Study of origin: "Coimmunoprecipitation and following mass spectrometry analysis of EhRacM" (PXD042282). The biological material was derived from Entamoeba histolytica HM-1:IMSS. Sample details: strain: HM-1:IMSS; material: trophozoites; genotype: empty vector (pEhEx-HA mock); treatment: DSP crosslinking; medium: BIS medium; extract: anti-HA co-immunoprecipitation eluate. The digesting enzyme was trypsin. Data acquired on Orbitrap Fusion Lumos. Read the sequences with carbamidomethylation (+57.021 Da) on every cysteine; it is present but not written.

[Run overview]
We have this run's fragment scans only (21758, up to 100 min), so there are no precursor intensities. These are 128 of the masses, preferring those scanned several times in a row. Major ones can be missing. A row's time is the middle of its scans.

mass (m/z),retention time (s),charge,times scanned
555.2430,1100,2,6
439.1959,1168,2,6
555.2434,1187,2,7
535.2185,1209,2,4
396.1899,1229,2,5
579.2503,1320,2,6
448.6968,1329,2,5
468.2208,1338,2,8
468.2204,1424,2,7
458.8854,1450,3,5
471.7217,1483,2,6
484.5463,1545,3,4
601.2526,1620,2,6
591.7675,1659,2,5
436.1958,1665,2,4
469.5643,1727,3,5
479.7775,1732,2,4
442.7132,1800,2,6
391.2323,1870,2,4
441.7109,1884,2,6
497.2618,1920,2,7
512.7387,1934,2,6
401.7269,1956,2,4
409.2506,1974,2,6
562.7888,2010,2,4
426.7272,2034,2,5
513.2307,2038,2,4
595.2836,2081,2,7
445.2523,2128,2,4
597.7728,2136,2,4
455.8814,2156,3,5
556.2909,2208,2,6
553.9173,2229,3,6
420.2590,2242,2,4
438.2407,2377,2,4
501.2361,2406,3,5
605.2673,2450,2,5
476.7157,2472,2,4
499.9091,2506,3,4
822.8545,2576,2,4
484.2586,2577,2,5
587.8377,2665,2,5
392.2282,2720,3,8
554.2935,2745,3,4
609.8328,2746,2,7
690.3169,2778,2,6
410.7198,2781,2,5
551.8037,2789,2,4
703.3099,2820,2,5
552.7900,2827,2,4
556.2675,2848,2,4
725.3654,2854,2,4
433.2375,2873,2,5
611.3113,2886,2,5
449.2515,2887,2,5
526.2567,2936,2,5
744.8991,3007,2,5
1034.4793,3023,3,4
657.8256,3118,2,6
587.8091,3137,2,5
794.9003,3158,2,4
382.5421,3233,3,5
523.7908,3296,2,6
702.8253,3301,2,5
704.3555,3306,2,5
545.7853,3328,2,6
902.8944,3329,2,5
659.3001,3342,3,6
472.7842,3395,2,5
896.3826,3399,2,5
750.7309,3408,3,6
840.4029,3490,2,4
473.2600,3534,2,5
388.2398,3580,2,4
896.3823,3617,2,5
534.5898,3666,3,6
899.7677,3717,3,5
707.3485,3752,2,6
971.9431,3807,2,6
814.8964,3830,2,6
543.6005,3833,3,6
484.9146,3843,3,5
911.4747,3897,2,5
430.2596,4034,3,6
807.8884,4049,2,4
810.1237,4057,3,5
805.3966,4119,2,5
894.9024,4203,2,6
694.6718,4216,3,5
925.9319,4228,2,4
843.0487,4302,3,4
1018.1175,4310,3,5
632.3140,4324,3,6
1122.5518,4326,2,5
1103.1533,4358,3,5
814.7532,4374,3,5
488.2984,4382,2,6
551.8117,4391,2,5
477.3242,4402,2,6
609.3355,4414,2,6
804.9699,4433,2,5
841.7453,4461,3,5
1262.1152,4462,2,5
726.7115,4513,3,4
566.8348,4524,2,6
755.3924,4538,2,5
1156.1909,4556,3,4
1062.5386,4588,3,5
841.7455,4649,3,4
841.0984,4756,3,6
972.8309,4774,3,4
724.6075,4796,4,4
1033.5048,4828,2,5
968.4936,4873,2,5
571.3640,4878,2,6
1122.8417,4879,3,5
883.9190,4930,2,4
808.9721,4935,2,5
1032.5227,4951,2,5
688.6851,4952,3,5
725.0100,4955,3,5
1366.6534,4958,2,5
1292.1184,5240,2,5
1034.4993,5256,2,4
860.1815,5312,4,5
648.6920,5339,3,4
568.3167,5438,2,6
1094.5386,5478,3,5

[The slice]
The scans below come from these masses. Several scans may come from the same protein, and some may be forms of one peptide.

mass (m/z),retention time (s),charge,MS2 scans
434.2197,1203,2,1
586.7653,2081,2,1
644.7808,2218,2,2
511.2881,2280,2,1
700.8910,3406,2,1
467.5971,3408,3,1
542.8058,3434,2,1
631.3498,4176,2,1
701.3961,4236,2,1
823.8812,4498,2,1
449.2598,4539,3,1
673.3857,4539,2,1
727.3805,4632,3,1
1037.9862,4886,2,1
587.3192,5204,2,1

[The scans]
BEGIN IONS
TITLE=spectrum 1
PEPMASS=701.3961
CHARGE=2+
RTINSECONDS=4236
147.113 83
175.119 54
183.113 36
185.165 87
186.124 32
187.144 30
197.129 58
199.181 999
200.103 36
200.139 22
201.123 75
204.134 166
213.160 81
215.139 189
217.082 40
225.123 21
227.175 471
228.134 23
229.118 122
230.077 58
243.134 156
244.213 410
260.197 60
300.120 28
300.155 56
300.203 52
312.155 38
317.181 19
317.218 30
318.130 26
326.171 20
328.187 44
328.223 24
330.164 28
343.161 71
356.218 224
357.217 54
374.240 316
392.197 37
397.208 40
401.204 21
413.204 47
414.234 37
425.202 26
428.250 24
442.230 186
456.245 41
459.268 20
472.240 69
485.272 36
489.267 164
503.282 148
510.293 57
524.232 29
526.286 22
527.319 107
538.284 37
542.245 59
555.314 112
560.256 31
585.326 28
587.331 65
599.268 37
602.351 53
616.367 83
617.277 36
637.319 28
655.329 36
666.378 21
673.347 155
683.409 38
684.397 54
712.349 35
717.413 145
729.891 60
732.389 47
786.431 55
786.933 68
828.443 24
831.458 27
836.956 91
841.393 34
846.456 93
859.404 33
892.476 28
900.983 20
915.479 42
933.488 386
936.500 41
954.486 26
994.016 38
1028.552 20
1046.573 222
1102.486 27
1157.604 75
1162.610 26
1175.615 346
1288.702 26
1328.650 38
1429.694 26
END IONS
Fragment matches: 147.113 -> y1, 183.113 -> int. LS-H2O, 186.124 -> y2-H2O, 187.144 -> int. TI-CO, 197.129 -> int. TI-H2O, 199.181 -> a2, 201.123 -> int. LS, 204.134 -> y2, 215.139 -> int. TI, 217.082 -> int. SE, 225.123 -> int. IE-H2O, 227.175 -> b2, 228.134 -> int. GIG, 243.134 -> int. IE, 300.120 -> int. SET-H2O, 300.155 -> int. IEG, 312.155 -> int. ELS-H2O, 317.218 -> y3, 318.130 -> int. SET, 328.223 -> a3, 330.164 -> int. ELS, 356.218 -> b3, 357.217 -> y4-NH3, 374.240 -> y4, 401.204 -> int. TIEG, 485.272 -> y5-H2O, 503.282 -> y5, 616.367 -> y6, 717.413 -> y7, 786.431 -> b7, 828.443 -> y8-H2O, 846.456 -> y8, 915.479 -> y9-H2O, 933.488 -> y9, 1028.552 -> b9, 1046.573 -> y10, 1157.604 -> y11-H2O, 1175.615 -> y11, 1288.702 -> y12
Top candidate: LIELSETIEGIGK
Assignment confidence: 0.99
Source protein: Uncharacterized protein (EHI_049680, C4LUG9)

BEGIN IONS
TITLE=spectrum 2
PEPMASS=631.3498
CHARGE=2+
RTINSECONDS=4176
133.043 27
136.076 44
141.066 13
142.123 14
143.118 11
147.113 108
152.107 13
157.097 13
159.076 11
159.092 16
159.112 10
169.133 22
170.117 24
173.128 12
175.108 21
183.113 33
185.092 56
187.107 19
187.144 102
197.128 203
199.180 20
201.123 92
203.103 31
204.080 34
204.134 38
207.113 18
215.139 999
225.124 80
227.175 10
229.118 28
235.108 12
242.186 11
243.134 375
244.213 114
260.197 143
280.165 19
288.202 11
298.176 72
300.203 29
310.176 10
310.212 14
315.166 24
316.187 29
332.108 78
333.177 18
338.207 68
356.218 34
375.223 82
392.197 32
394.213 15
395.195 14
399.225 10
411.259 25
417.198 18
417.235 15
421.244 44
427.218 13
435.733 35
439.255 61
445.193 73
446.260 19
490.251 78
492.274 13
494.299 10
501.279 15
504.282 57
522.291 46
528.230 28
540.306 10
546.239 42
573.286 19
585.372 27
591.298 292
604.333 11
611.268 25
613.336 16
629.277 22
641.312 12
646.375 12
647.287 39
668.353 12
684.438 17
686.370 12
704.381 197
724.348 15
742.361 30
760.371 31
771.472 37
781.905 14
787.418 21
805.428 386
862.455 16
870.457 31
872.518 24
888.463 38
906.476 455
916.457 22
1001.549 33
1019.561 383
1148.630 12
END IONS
Fragment matches: 147.113 -> y1, 175.108 -> int. TT-CO, 185.092 -> int. TT-H2O, 199.180 -> int. IL-CO, 201.123 -> int. DL-CO, 203.103 -> int. TT, 215.139 -> a2, 225.124 -> b2-H2O, 227.175 -> int. IL, 229.118 -> int. DL, 242.186 -> y2-H2O, 243.134 -> b2, 260.197 -> y2, 298.176 -> int. LTT-H2O, 316.187 -> int. LTT, 332.108 -> int. TDD, 338.207 -> b3-H2O, 356.218 -> b3, 375.223 -> y3, 394.213 -> y7-H2O 2+, 417.235 -> int. TTIT, 439.255 -> b4-H2O, 445.193 -> int. ITDD, 490.251 -> y4, 501.279 -> y9-H2O 2+, 540.306 -> b5-H2O, 573.286 -> y5-H2O, 591.298 -> y5, 686.370 -> y6-H2O, 704.381 -> y6, 787.418 -> y7-H2O, 805.428 -> y7, 888.463 -> y8-H2O, 906.476 -> y8, 1001.549 -> y9-H2O, 1019.561 -> y9
Top candidate: EILTTITDDLK
Assignment confidence: 0.99
Source protein: Uncharacterized protein (EHI_049680, C4LUG9)

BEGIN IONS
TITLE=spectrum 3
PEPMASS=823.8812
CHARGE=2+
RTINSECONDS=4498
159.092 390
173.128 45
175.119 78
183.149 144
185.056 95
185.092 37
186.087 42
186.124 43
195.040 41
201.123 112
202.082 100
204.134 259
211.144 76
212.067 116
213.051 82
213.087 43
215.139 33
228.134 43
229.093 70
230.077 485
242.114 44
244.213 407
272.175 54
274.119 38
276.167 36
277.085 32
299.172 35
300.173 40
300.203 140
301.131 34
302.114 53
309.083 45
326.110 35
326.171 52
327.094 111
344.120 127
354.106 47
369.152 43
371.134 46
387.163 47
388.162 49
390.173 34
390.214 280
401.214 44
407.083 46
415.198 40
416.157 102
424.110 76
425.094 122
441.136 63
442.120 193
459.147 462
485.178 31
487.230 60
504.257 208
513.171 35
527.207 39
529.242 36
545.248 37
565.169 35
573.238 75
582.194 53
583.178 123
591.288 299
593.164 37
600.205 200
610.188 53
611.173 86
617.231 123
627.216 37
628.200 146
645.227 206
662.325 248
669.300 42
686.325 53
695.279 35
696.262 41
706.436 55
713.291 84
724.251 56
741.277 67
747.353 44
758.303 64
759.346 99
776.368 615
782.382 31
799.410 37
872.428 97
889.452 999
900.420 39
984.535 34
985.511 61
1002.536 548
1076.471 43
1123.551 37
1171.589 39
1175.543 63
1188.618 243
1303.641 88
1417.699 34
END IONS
Fragment matches: 159.092 -> immonium W, 186.087 -> int. NA, 186.124 -> y2-H2O, 202.082 -> a2, 204.134 -> y2, 212.067 -> b2-H2O, 213.051 -> b2-NH3, 228.134 -> int. IN, 229.093 -> int. NN, 230.077 -> b2, 272.175 -> int. WI-CO, 274.119 -> int. DW-CO, 299.172 -> int. INA, 300.173 -> int. WI, 301.131 -> int. NW, 302.114 -> int. DW, 326.110 -> b3-H2O, 327.094 -> b3-NH3, 344.120 -> b3, 387.163 -> int. NASN, 388.162 -> int. SNW, 390.214 -> y3, 415.198 -> int. DWI, 416.157 -> int. NDW, 441.136 -> b4-H2O, 442.120 -> b4-NH3, 459.147 -> b4, 487.230 -> y4-NH3, 504.257 -> y4, 529.242 -> int. NDWI, 591.288 -> y5, 617.231 -> a5, 627.216 -> b5-H2O, 628.200 -> b5-NH3, 645.227 -> b5, 662.325 -> y6, 741.277 -> b6-NH3, 759.346 -> y7-NH3, 776.368 -> y7, 872.428 -> y8-NH3, 889.452 -> y8, 984.535 -> y9-H2O, 985.511 -> y9-NH3, 1002.536 -> y9, 1171.589 -> y10-NH3, 1188.618 -> y10, 1303.641 -> y11, 1417.699 -> y12
Top candidate: DNNDWIINASNWGK
Assignment confidence: 0.99
Source protein: Uncharacterized protein (EHI_049680, C4LUG9)

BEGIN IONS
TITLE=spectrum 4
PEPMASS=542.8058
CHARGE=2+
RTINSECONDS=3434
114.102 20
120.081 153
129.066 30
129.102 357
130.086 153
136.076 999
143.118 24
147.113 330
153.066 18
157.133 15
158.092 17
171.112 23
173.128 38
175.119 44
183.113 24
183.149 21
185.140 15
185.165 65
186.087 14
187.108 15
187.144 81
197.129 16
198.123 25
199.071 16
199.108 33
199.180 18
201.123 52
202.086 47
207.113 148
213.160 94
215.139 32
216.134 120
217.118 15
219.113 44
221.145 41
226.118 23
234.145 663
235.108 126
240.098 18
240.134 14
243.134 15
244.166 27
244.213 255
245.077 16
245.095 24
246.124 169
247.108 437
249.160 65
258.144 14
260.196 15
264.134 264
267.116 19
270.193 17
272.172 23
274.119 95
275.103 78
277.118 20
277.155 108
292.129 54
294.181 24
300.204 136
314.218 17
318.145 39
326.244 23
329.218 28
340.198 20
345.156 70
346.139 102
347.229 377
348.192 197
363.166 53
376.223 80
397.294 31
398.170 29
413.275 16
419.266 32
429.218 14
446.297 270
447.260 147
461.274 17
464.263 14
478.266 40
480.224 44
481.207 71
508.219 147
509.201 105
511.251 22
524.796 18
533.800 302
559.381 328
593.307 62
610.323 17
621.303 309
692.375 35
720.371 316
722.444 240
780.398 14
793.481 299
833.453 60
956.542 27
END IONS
Fragment matches: 129.102 -> y1-H2O, 130.086 -> y1-NH3, 136.076 -> immonium Y, 147.113 -> y1, 173.128 -> int. IS-CO, 183.113 -> int. IS-H2O, 185.165 -> int. LV-CO, 201.123 -> int. IS, 207.113 -> int. YA-CO, 213.160 -> int. LV, 215.139 -> y4-NH3 2+, 216.134 -> y2-H2O, 217.118 -> y2-NH3, 234.145 -> y2, 235.108 -> int. YA, 249.160 -> int. YL-CO, 264.134 -> a2, 274.119 -> b2-H2O, 275.103 -> b2-NH3, 277.155 -> int. YL, 292.129 -> b2, 326.244 -> int. LVI, 329.218 -> y3-H2O, 345.156 -> b3-H2O, 346.139 -> b3-NH3, 347.229 -> y3, 348.192 -> int. AYL, 363.166 -> b3, 376.223 -> int. YLV, 398.170 -> int. YAY, 413.275 -> int. LVIS, 446.297 -> y4, 447.260 -> int. AYLV, 508.219 -> b4-H2O, 509.201 -> b4-NH3, 511.251 -> int. YAYL, 533.800 -> precursor-H2O 2+, 559.381 -> y5, 621.303 -> b5-H2O, 720.371 -> b6-H2O, 722.444 -> y6, 793.481 -> y7, 833.453 -> b7-H2O, 956.542 -> y8
Top candidate: QYAYLVISK
Assignment confidence: 0.99
Source protein: Uncharacterized protein (EHI_049680, C4LUG9)

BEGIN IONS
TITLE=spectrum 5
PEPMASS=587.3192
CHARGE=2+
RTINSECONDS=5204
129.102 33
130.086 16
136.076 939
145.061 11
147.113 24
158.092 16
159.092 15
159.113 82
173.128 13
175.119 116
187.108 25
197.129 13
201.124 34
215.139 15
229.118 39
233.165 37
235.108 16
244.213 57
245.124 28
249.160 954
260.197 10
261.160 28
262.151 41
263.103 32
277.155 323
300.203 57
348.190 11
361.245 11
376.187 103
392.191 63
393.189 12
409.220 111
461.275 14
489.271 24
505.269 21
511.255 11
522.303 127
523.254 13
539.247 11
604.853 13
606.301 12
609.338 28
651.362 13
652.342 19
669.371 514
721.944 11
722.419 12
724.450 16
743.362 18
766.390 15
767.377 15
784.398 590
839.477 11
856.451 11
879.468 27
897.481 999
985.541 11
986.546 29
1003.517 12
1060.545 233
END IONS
Fragment matches: 136.076 -> immonium Y, 158.092 -> y1-NH3, 175.119 -> y1, 201.124 -> int. LD-CO, 229.118 -> int. LD, 233.165 -> int. FL-CO, 235.108 -> int. FS, 245.124 -> y2-NH3, 249.160 -> a2, 261.160 -> int. FL, 262.151 -> y2, 263.103 -> int. DF, 277.155 -> b2, 348.190 -> int. LFS, 376.187 -> int. LDF, 392.191 -> y3-NH3, 409.220 -> y3, 489.271 -> int. LDFL, 505.269 -> b4, 522.303 -> y4, 523.254 -> int. DFLF, 539.247 -> int. YLDF, 651.362 -> y5-H2O, 669.371 -> y5, 766.390 -> y6-H2O, 767.377 -> y6-NH3, 784.398 -> y6, 879.468 -> y7-H2O, 897.481 -> y7, 1060.545 -> y8
Top candidate: LYLDFLFSR
Assignment confidence: 0.99
Source protein: Uncharacterized protein (EHI_049680, C4LUG9)

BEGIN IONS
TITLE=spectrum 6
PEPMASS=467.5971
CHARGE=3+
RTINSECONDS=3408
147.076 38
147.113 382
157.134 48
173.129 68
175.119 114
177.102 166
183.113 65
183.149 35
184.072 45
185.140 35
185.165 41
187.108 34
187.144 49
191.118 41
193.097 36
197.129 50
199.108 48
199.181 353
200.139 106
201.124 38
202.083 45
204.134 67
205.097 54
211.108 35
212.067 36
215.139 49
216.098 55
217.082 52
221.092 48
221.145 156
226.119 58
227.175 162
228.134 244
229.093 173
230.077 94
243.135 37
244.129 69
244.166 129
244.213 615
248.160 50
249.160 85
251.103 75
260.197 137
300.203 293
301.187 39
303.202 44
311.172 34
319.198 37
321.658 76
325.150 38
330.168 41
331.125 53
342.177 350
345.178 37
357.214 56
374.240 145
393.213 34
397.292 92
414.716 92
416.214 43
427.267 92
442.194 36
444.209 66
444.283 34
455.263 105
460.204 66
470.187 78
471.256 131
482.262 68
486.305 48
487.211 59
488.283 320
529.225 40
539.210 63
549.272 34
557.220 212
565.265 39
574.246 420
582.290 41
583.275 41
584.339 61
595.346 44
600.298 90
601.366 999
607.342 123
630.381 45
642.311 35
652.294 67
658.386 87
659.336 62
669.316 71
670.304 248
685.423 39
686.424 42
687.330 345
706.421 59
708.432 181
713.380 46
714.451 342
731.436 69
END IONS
Fragment matches: 147.113 -> y1, 226.119 -> b2-H2O, 244.129 -> b2, 260.197 -> y2, 301.187 -> y5 2+, 331.125 -> int. TDN, 342.177 -> int. LNN, 345.178 -> b3, 357.214 -> y3-NH3, 374.240 -> y3, 442.194 -> b4-H2O, 444.209 -> int. TDNL, 455.263 -> int. LLNN, 460.204 -> b4, 471.256 -> y4-NH3, 488.283 -> y4, 557.220 -> b5-NH3, 574.246 -> b5, 584.339 -> y5-NH3, 601.366 -> y5, 659.336 -> a6, 669.316 -> b6-H2O, 670.304 -> b6-NH3, 687.330 -> b6, 714.451 -> y6
Top candidate: DKTDNLLLNNIK
Assignment confidence: 0.99
Source protein: Uncharacterized protein (EHI_049680, C4LUG9)
Probably mixed in: KDQDLIIQSLPK [z=3] - 244.166 -> y2, 444.283 -> y4, 487.211 -> b4, 600.298 -> b5, 685.423 -> y6, 713.380 -> b6

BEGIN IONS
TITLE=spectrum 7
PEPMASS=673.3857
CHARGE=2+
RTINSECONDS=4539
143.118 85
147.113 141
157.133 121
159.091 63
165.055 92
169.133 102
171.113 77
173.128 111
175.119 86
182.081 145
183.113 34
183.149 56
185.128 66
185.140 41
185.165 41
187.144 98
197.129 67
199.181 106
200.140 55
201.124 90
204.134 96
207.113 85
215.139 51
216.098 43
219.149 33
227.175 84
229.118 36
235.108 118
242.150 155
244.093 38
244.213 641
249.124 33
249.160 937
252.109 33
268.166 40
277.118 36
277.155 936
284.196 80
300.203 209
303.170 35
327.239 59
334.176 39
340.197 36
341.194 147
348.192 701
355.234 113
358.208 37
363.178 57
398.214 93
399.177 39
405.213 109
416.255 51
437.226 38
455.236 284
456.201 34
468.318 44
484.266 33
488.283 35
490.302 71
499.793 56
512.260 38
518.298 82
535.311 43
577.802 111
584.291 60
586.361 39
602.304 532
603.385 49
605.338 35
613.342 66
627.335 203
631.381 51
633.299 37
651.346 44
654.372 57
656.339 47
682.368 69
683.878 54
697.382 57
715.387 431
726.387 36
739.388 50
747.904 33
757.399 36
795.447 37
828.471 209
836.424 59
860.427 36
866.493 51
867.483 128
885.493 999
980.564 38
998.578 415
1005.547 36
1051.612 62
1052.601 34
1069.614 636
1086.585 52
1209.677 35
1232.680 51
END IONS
Fragment matches: 143.118 -> int. LG-CO, 147.113 -> y1, 157.133 -> int. AL-CO, 171.113 -> int. LG, 185.128 -> int. AL, 199.181 -> int. LI-CO, 204.134 -> y2, 207.113 -> int. YA-CO, 227.175 -> int. LI, 235.108 -> int. YA, 242.150 -> int. ALG, 249.160 -> a2, 252.109 -> int. GGH, 277.155 -> b2, 284.196 -> int. LGL, 341.194 -> y3, 348.192 -> b3, 355.234 -> int. ALGL, 398.214 -> y4, 399.177 -> int. FGGH, 405.213 -> int. YALG, 455.236 -> y5, 490.302 -> a5, 499.793 -> y10 2+, 518.298 -> b5, 535.311 -> y11 2+, 602.304 -> y6, 603.385 -> a6, 631.381 -> b6, 715.387 -> y7, 828.471 -> y8, 885.493 -> y9, 998.578 -> y10, 1069.614 -> y11, 1232.680 -> y12
Top candidate: LYALGLIFGGHGK
Assignment confidence: 0.99
Source protein: Uncharacterized protein (EHI_049680, C4LUG9)

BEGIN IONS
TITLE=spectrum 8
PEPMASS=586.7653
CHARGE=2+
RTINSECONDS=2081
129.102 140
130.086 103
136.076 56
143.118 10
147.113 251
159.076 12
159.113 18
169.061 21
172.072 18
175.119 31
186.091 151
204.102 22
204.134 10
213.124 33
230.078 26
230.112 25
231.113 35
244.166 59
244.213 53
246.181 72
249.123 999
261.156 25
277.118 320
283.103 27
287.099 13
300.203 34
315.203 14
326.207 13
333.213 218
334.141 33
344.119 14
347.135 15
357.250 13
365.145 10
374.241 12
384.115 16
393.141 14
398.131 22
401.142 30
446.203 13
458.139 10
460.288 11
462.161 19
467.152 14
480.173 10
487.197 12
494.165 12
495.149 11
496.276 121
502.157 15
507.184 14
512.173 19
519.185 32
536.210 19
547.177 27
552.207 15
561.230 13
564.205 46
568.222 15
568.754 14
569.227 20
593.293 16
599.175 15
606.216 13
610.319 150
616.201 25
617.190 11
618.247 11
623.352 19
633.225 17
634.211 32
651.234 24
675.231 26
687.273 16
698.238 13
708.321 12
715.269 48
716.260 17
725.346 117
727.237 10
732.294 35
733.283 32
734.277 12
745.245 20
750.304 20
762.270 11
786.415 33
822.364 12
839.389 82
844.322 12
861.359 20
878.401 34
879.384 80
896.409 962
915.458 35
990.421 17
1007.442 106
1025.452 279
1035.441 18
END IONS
Fragment matches: 129.102 -> y1-H2O, 130.086 -> y1-NH3, 136.076 -> immonium Y, 147.113 -> y1, 172.072 -> int. GN, 230.078 -> int. ND, 246.181 -> y2, 249.123 -> a2, 277.118 -> b2, 287.099 -> int. GND, 315.203 -> y3-H2O, 333.213 -> y3, 334.141 -> b3, 344.119 -> int. NDN, 347.135 -> int. NYS-H2O, 365.145 -> int. NYS, 393.141 -> int. DNY, 401.142 -> int. GNDN, 480.173 -> int. DNYS, 496.276 -> y4, 507.184 -> int. NDNY, 593.293 -> y5-NH3, 610.319 -> y5, 708.321 -> y6-NH3, 725.346 -> y6, 822.364 -> y7-NH3, 839.389 -> y7, 878.401 -> y8-H2O, 879.384 -> y8-NH3, 896.409 -> y8, 1007.442 -> y9-H2O, 1025.452 -> y9
Top candidate: FEGNDNYSVK
Assignment confidence: 0.99
Source protein: Uncharacterized protein (EHI_049680, C4LUG9)

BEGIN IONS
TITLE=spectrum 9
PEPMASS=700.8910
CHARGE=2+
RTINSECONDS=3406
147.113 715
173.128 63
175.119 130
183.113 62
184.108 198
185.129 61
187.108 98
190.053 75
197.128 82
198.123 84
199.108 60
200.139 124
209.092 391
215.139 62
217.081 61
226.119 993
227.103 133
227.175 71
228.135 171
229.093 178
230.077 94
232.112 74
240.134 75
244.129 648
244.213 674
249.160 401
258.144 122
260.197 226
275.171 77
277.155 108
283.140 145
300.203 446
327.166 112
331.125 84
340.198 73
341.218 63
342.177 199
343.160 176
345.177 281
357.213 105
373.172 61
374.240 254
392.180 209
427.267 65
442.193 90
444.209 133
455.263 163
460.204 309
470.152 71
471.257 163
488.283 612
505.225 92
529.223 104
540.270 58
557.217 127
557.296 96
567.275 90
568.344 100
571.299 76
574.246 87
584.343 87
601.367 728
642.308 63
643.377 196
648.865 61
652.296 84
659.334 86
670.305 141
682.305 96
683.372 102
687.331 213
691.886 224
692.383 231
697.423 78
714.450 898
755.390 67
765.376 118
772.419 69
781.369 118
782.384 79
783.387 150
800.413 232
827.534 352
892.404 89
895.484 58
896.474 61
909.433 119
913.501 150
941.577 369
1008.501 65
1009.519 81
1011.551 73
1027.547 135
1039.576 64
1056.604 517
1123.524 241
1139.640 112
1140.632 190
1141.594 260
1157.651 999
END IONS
Same neutral mass as scan 6, in a different charge state and at about the same time. Recurring here: scan 6's b5, b6, y1, y2, y3, y4, y5 and y6.
Fragment matches: 147.113 -> y1, 200.139 -> int. NL-CO, 217.081 -> int. TD, 226.119 -> b2-H2O, 227.103 -> b2-NH3, 227.175 -> int. LL, 228.135 -> int. NL, 229.093 -> int. NN, 230.077 -> int. DN, 244.129 -> b2, 260.197 -> y2, 327.166 -> b3-H2O, 331.125 -> int. TDN, 341.218 -> int. NLL, 342.177 -> int. LNN, 343.160 -> int. DNL, 345.177 -> b3, 357.213 -> y3-NH3, 374.240 -> y3, 442.193 -> b4-H2O, 444.209 -> int. TDNL, 455.263 -> int. LLNN, 460.204 -> b4, 471.257 -> y4-NH3, 488.283 -> y4, 557.217 -> b5-NH3, 571.299 -> b10 2+, 574.246 -> b5, 584.343 -> y5-NH3, 601.367 -> y5, 643.377 -> y11 2+, 659.334 -> a6, 670.305 -> b6-NH3, 687.331 -> b6, 691.886 -> precursor-H2O 2+, 692.383 -> precursor-NH3 2+, 697.423 -> y6-NH3, 714.450 -> y6, 772.419 -> a7, 783.387 -> b7-NH3, 800.413 -> b7, 827.534 -> y7, 895.484 -> b8-H2O, 896.474 -> b8-NH3, 913.501 -> b8, 941.577 -> y8, 1027.547 -> b9, 1039.576 -> y9-NH3, 1056.604 -> y9, 1139.640 -> y10-H2O, 1140.632 -> y10-NH3, 1141.594 -> b10, 1157.651 -> y10
Top candidate: DKTDNLLLNNIK
Assignment confidence: 0.99
Source protein: Uncharacterized protein (EHI_049680, C4LUG9)
Probably mixed in: YLDVQVDYEGAK [z=2] - 275.171 -> y3, 277.155 -> b2, 392.180 -> b3, 567.275 -> y5, 682.305 -> y6, 781.369 -> y7, 909.433 -> y8, 1008.501 -> y9, 1123.524 -> y10

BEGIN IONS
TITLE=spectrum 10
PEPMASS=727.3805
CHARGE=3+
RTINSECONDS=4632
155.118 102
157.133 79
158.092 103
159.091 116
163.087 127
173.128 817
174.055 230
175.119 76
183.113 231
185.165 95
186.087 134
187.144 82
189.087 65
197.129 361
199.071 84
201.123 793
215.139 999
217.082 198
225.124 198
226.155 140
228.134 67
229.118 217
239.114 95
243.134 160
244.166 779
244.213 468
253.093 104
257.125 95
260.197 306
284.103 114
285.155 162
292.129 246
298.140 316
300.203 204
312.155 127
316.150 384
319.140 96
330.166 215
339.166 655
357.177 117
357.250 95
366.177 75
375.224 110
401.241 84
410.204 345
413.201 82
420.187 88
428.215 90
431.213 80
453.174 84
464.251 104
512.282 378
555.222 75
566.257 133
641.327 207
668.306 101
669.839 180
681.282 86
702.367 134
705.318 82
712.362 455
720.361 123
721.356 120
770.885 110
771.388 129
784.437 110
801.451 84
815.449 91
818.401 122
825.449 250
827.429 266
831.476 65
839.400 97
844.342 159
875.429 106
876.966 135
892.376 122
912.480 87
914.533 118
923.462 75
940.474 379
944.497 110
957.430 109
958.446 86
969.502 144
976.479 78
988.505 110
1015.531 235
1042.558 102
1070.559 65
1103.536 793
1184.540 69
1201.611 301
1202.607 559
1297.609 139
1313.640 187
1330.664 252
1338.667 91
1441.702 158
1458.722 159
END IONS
Fragment matches: 159.091 -> immonium W, 215.139 -> a2, 225.124 -> b2-H2O, 226.155 -> y2-H2O, 243.134 -> b2, 244.166 -> y2, 285.155 -> int. NAV, 312.155 -> int. EIS-H2O, 330.166 -> int. EIS, 339.166 -> b3-H2O, 357.177 -> b3, 357.250 -> y3, 410.204 -> b4-H2O, 428.215 -> b4, 669.839 -> y11 2+, 702.367 -> y6, 720.361 -> y12 2+, 770.885 -> y13 2+, 771.388 -> y13 2+ isotope, 815.449 -> y7, 827.429 -> y14 2+, 876.966 -> y15 2+, 912.480 -> y16 2+, 944.497 -> y8, 969.502 -> y17 2+, 1015.531 -> y9, 1201.611 -> y10, 1338.667 -> y11
Top candidate: EINAVITTHWAEISEELPK
Assignment confidence: 0.99
Source protein: Uncharacterized protein (EHI_049680, C4LUG9)

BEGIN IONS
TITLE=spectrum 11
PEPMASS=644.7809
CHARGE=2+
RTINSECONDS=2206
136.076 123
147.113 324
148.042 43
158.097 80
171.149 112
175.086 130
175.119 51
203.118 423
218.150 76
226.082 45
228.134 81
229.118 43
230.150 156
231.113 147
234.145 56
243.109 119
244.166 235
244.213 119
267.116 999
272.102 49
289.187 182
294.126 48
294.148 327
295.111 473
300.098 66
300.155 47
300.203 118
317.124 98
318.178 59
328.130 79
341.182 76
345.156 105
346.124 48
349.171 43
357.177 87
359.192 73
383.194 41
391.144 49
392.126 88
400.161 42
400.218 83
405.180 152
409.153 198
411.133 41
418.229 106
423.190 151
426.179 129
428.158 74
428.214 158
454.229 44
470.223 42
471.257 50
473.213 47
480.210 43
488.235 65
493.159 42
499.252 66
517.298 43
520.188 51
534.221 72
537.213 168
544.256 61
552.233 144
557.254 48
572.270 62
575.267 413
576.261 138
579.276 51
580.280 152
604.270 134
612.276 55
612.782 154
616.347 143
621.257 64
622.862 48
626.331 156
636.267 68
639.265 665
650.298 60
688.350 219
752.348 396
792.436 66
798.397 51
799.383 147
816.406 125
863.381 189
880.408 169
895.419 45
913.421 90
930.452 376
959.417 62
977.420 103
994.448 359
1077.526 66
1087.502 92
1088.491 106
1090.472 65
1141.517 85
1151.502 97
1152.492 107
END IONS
Fragment matches: 147.113 -> y1, 230.150 -> y2-CH4SO, 231.113 -> b2-CH4SO, 243.109 -> int. NQ, 267.116 -> a2, 294.148 -> y2, 295.111 -> b2, 345.156 -> b3-CH4SO, 346.124 -> int. SEE, 359.192 -> y3-CH4SO, 391.144 -> b3-H2O, 392.126 -> b3-NH3, 405.180 -> y3-H2O, 409.153 -> b3, 423.190 -> y3, 473.213 -> b4-CH4SO, 488.235 -> y4-CH4SO, 493.159 -> int. SEEM[Oxidation], 520.188 -> b4-NH3, 534.221 -> y4-H2O, 537.213 -> b4, 552.233 -> y4, 575.267 -> y5-CH4SO, 612.782 -> precursor-CH4SO 2+, 621.257 -> y5-H2O, 636.267 -> precursor-NH3 2+, 639.265 -> y5, 650.298 -> b5, 688.350 -> y6-CH4SO, 752.348 -> y6, 816.406 -> y7-CH4SO, 863.381 -> y7-NH3, 880.408 -> y7, 930.452 -> y8-CH4SO, 994.448 -> y8, 1077.526 -> y9-CH4SO, 1141.517 -> y9
Top candidate: M[Oxidation]FNQLSEEM[Oxidation]K
Assignment confidence: 0.99
Source protein: Uncharacterized protein (EHI_049680, C4LUG9)

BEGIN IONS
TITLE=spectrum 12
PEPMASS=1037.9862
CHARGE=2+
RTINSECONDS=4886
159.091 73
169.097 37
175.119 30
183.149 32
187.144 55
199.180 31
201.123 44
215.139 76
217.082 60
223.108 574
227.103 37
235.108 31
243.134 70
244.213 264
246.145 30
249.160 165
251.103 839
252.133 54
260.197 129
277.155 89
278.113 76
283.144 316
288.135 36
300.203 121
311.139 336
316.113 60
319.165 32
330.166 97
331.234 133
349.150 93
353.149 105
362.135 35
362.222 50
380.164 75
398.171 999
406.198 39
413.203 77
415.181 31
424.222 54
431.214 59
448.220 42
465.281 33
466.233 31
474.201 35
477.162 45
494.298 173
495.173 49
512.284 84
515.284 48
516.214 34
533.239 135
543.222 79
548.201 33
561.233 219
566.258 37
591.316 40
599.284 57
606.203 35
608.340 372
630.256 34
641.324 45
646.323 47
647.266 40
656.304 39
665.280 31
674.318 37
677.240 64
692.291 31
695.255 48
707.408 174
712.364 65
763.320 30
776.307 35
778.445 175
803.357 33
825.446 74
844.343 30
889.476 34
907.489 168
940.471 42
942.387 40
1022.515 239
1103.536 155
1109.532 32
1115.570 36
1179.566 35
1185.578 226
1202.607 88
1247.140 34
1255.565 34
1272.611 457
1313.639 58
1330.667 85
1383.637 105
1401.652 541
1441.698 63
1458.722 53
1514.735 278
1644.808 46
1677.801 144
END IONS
Fragment matches: 215.139 -> int. IE-CO, 217.082 -> int. ES, 223.108 -> a2, 235.108 -> int. YA, 243.134 -> int. IE, 249.160 -> int. YI-CO, 251.103 -> b2, 260.197 -> y2, 277.155 -> int. YI, 278.113 -> int. NY, 283.144 -> int. YF-CO, 311.139 -> int. YF, 316.113 -> int. DEA, 330.166 -> int. IES, 331.234 -> y3, 349.150 -> int. NYA, 380.164 -> b3-H2O, 398.171 -> b3, 406.198 -> int. YIE, 415.181 -> int. DEAV, 424.222 -> int. FYI, 448.220 -> int. AVNY, 474.201 -> int. YFY, 494.298 -> y4, 495.173 -> int. ESYD, 533.239 -> a4, 543.222 -> b4-H2O, 561.233 -> b4, 591.316 -> y5-NH3, 608.340 -> y5, 646.323 -> a5, 656.304 -> b5-H2O, 674.318 -> b5, 707.408 -> y6, 778.445 -> y7, 803.357 -> b6, 889.476 -> y8-H2O, 907.489 -> y8, 1022.515 -> y9, 1185.578 -> y10, 1272.611 -> y11, 1383.637 -> y12-H2O, 1401.652 -> y12, 1514.735 -> y13, 1677.801 -> y14
Top candidate: SYFYIESYDEAVNYALK
Assignment confidence: 0.99
Source protein: Uncharacterized protein (EHI_049680, C4LUG9)

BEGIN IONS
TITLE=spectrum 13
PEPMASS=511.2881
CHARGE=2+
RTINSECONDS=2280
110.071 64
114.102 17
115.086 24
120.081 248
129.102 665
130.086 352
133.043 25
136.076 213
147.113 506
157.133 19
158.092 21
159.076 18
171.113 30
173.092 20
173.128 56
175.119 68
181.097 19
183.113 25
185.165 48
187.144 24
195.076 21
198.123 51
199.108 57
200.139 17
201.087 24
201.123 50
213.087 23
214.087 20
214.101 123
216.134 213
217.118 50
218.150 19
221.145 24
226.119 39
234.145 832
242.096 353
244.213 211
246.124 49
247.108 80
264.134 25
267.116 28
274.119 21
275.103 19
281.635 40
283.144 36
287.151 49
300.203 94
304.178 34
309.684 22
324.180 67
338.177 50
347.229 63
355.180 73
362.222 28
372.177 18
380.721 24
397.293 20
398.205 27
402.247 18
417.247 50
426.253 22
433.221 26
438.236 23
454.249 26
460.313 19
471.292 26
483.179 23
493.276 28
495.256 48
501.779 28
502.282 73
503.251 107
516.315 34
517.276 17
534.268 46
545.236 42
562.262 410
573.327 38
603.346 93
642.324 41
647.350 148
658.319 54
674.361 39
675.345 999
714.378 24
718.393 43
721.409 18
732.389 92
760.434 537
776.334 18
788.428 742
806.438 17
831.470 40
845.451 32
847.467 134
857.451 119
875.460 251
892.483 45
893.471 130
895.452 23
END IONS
Fragment matches: 120.081 -> immonium F, 129.102 -> y1-H2O, 130.086 -> y1-NH3, 147.113 -> y1, 173.128 -> int. IS-CO, 183.113 -> int. IS-H2O, 201.123 -> int. IS, 216.134 -> y2-H2O, 217.118 -> y2-NH3, 234.145 -> y2, 281.635 -> b4 2+, 287.151 -> b2-NH3, 304.178 -> b2, 338.177 -> b5 2+, 347.229 -> y3, 372.177 -> int. EEL, 433.221 -> b3, 438.236 -> b7 2+, 460.313 -> y4, 502.282 -> precursor-H2O 2+, 534.268 -> a4, 545.236 -> b4-NH3, 562.262 -> b4, 647.350 -> a5, 658.319 -> b5-NH3, 675.345 -> b5, 718.393 -> y6, 760.434 -> a6, 788.428 -> b6, 847.467 -> a7, 857.451 -> b7-H2O, 875.460 -> b7
Top candidate: FREELISK
Assignment confidence: 0.99
Source protein: Uncharacterized protein (EHI_049680, C4LUG9)

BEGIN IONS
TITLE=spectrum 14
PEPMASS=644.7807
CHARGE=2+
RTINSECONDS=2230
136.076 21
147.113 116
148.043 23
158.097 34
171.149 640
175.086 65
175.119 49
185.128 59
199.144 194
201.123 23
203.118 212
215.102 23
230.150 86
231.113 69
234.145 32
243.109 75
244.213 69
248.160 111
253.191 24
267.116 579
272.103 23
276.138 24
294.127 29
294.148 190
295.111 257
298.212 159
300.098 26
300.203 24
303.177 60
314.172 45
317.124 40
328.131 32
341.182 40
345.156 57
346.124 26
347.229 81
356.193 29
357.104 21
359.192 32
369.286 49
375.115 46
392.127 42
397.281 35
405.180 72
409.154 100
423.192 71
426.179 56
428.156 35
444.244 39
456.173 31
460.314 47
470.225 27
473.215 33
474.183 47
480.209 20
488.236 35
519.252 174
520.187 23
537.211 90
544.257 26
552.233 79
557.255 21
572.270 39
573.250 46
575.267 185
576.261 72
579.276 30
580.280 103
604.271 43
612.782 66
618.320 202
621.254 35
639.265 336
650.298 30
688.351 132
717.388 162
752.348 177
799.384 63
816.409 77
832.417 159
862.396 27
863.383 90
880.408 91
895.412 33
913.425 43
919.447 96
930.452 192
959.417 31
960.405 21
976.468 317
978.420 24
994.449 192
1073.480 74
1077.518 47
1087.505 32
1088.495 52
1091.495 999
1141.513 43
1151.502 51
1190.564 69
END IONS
The same precursor as scan 11 and at about the same time. Recurring here: that scan's y2, y3, y4, y5, y6, y7, y8 and y9.
Fragment matches: 147.113 -> y1, 230.150 -> y2-CH4SO, 231.113 -> b2-CH4SO, 267.116 -> a2, 276.138 -> y2-H2O, 294.148 -> y2, 295.111 -> b2, 345.156 -> b3-CH4SO, 346.124 -> int. SEE, 356.193 -> int. NQL, 359.192 -> y3-CH4SO, 392.127 -> b3-NH3, 405.180 -> y3-H2O, 409.154 -> b3, 423.192 -> y3, 473.215 -> b4-CH4SO, 488.236 -> y4-CH4SO, 520.187 -> b4-NH3, 537.211 -> b4, 552.233 -> y4, 575.267 -> y5-CH4SO, 612.782 -> precursor-CH4SO 2+, 621.254 -> y5-H2O, 639.265 -> y5, 650.298 -> b5, 688.351 -> y6-CH4SO, 752.348 -> y6, 816.409 -> y7-CH4SO, 862.396 -> y7-H2O, 863.383 -> y7-NH3, 880.408 -> y7, 930.452 -> y8-CH4SO, 994.449 -> y8, 1077.518 -> y9-CH4SO, 1141.513 -> y9
Top candidate: M[Oxidation]FNQLSEEM[Oxidation]K
Assignment confidence: 0.99
Source protein: Uncharacterized protein (EHI_049680, C4LUG9)
Probably mixed in: VVDGSDVVSEGAR [z=2] - 175.119 -> y1, 199.144 -> b2, 303.177 -> y3, 314.172 -> b3, 519.252 -> y5, 573.250 -> b6, 618.320 -> y6, 717.388 -> y7, 832.417 -> y8, 919.447 -> y9, 976.468 -> y10, 1091.495 -> y11, 1190.564 -> y12

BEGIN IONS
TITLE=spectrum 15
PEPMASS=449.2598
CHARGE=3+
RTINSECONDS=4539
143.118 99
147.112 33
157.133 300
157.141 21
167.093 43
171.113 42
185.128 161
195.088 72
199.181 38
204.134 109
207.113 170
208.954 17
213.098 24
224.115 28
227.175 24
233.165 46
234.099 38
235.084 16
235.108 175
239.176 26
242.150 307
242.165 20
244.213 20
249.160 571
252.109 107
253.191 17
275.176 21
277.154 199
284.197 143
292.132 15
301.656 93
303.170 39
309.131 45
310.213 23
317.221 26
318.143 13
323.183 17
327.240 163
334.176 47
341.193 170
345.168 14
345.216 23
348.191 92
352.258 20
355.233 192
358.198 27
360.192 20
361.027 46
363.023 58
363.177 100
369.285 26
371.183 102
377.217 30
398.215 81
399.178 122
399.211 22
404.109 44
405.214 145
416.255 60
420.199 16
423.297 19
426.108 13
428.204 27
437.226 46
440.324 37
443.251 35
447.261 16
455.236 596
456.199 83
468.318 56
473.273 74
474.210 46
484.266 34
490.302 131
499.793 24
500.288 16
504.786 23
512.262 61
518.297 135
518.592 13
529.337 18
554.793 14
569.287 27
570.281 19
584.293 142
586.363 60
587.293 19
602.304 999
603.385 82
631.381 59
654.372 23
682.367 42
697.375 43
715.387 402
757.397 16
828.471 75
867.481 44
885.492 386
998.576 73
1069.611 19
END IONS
Same neutral mass as scan 7, at another charge and at about the same time. The peaks in common include that scan's y5, y6, y7, y8, y9, y10, y10 2+ and y11.
Fragment matches: 143.118 -> int. LG-CO, 147.112 -> y1, 157.133 -> int. AL-CO, 167.093 -> int. GH-CO, 171.113 -> int. LG, 185.128 -> int. AL, 195.088 -> int. GH, 199.181 -> int. LI-CO, 204.134 -> y2, 207.113 -> int. YA-CO, 227.175 -> int. LI, 235.108 -> int. YA, 242.150 -> int. ALG, 249.160 -> a2, 252.109 -> int. GGH, 277.154 -> b2, 284.197 -> int. LGL, 301.656 -> y6 2+, 309.131 -> int. GGHG, 323.183 -> y3-H2O, 341.193 -> y3, 348.191 -> b3, 355.233 -> int. ALGL, 358.198 -> y7 2+, 398.215 -> y4, 399.178 -> int. FGGH, 405.214 -> int. YALG, 443.251 -> y9 2+, 455.236 -> y5, 490.302 -> a5, 499.793 -> y10 2+, 500.288 -> b5-H2O, 518.297 -> b5, 602.304 -> y6, 603.385 -> a6, 631.381 -> b6, 715.387 -> y7, 828.471 -> y8, 885.492 -> y9, 998.576 -> y10, 1069.611 -> y11
Top candidate: LYALGLIFGGHGK
Assignment confidence: 0.99
Source protein: Uncharacterized protein (EHI_049680, C4LUG9)

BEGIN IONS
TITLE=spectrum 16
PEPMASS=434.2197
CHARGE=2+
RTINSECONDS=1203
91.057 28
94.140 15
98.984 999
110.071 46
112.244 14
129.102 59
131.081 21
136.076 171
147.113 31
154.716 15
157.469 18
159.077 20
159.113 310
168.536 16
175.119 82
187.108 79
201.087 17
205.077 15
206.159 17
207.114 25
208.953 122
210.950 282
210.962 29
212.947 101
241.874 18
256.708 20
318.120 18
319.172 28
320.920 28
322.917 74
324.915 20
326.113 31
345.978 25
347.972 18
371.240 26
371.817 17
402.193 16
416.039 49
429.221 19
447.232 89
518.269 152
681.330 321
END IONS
Fragment matches: 136.076 -> immonium Y, 159.113 -> a2, 175.119 -> y1, 187.108 -> b2, 319.172 -> y3, 429.221 -> y4-H2O, 447.232 -> y4, 518.269 -> y5, 681.330 -> y6
Top candidate: SVYAQSGR
Assignment confidence: 0.99
Source protein: Uncharacterized protein (EHI_049680, C4LUG9)

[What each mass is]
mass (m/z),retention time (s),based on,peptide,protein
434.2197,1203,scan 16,SVYAQSGR,Uncharacterized protein (C4LUG9)
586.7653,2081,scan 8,FEGNDNYSVK,Uncharacterized protein (C4LUG9)
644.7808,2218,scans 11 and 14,M[Oxidation]FNQLSEEM[Oxidation]K,Uncharacterized protein (C4LUG9)
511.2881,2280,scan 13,FREELISK,Uncharacterized protein (C4LUG9)
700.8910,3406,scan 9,DKTDNLLLNNIK,Uncharacterized protein (C4LUG9)
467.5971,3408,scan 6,DKTDNLLLNNIK,Uncharacterized protein (C4LUG9)
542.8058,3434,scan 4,QYAYLVISK,Uncharacterized protein (C4LUG9)
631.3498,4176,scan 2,EILTTITDDLK,Uncharacterized protein (C4LUG9)
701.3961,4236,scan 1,LIELSETIEGIGK,Uncharacterized protein (C4LUG9)
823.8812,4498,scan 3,DNNDWIINASNWGK,Uncharacterized protein (C4LUG9)
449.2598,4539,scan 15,LYALGLIFGGHGK,Uncharacterized protein (C4LUG9)
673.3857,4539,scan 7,LYALGLIFGGHGK,Uncharacterized protein (C4LUG9)
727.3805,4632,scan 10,EINAVITTHWAEISEELPK,Uncharacterized protein (C4LUG9)
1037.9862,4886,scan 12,SYFYIESYDEAVNYALK,Uncharacterized protein (C4LUG9)
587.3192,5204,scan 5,LYLDFLFSR,Uncharacterized protein (C4LUG9)

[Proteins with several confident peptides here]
- Scans 1, 2, 3, 4, 5, 6, 7, 8, 9, 10, 11, 12, 13, 14, 15 and 16: 13 peptides of Uncharacterized protein (EHI_049680, C4LUG9). These scans cover residues 29-86, 93-102, 227-236, 250-257, 274-294, 327-340 and 374-405 of its 909 residues.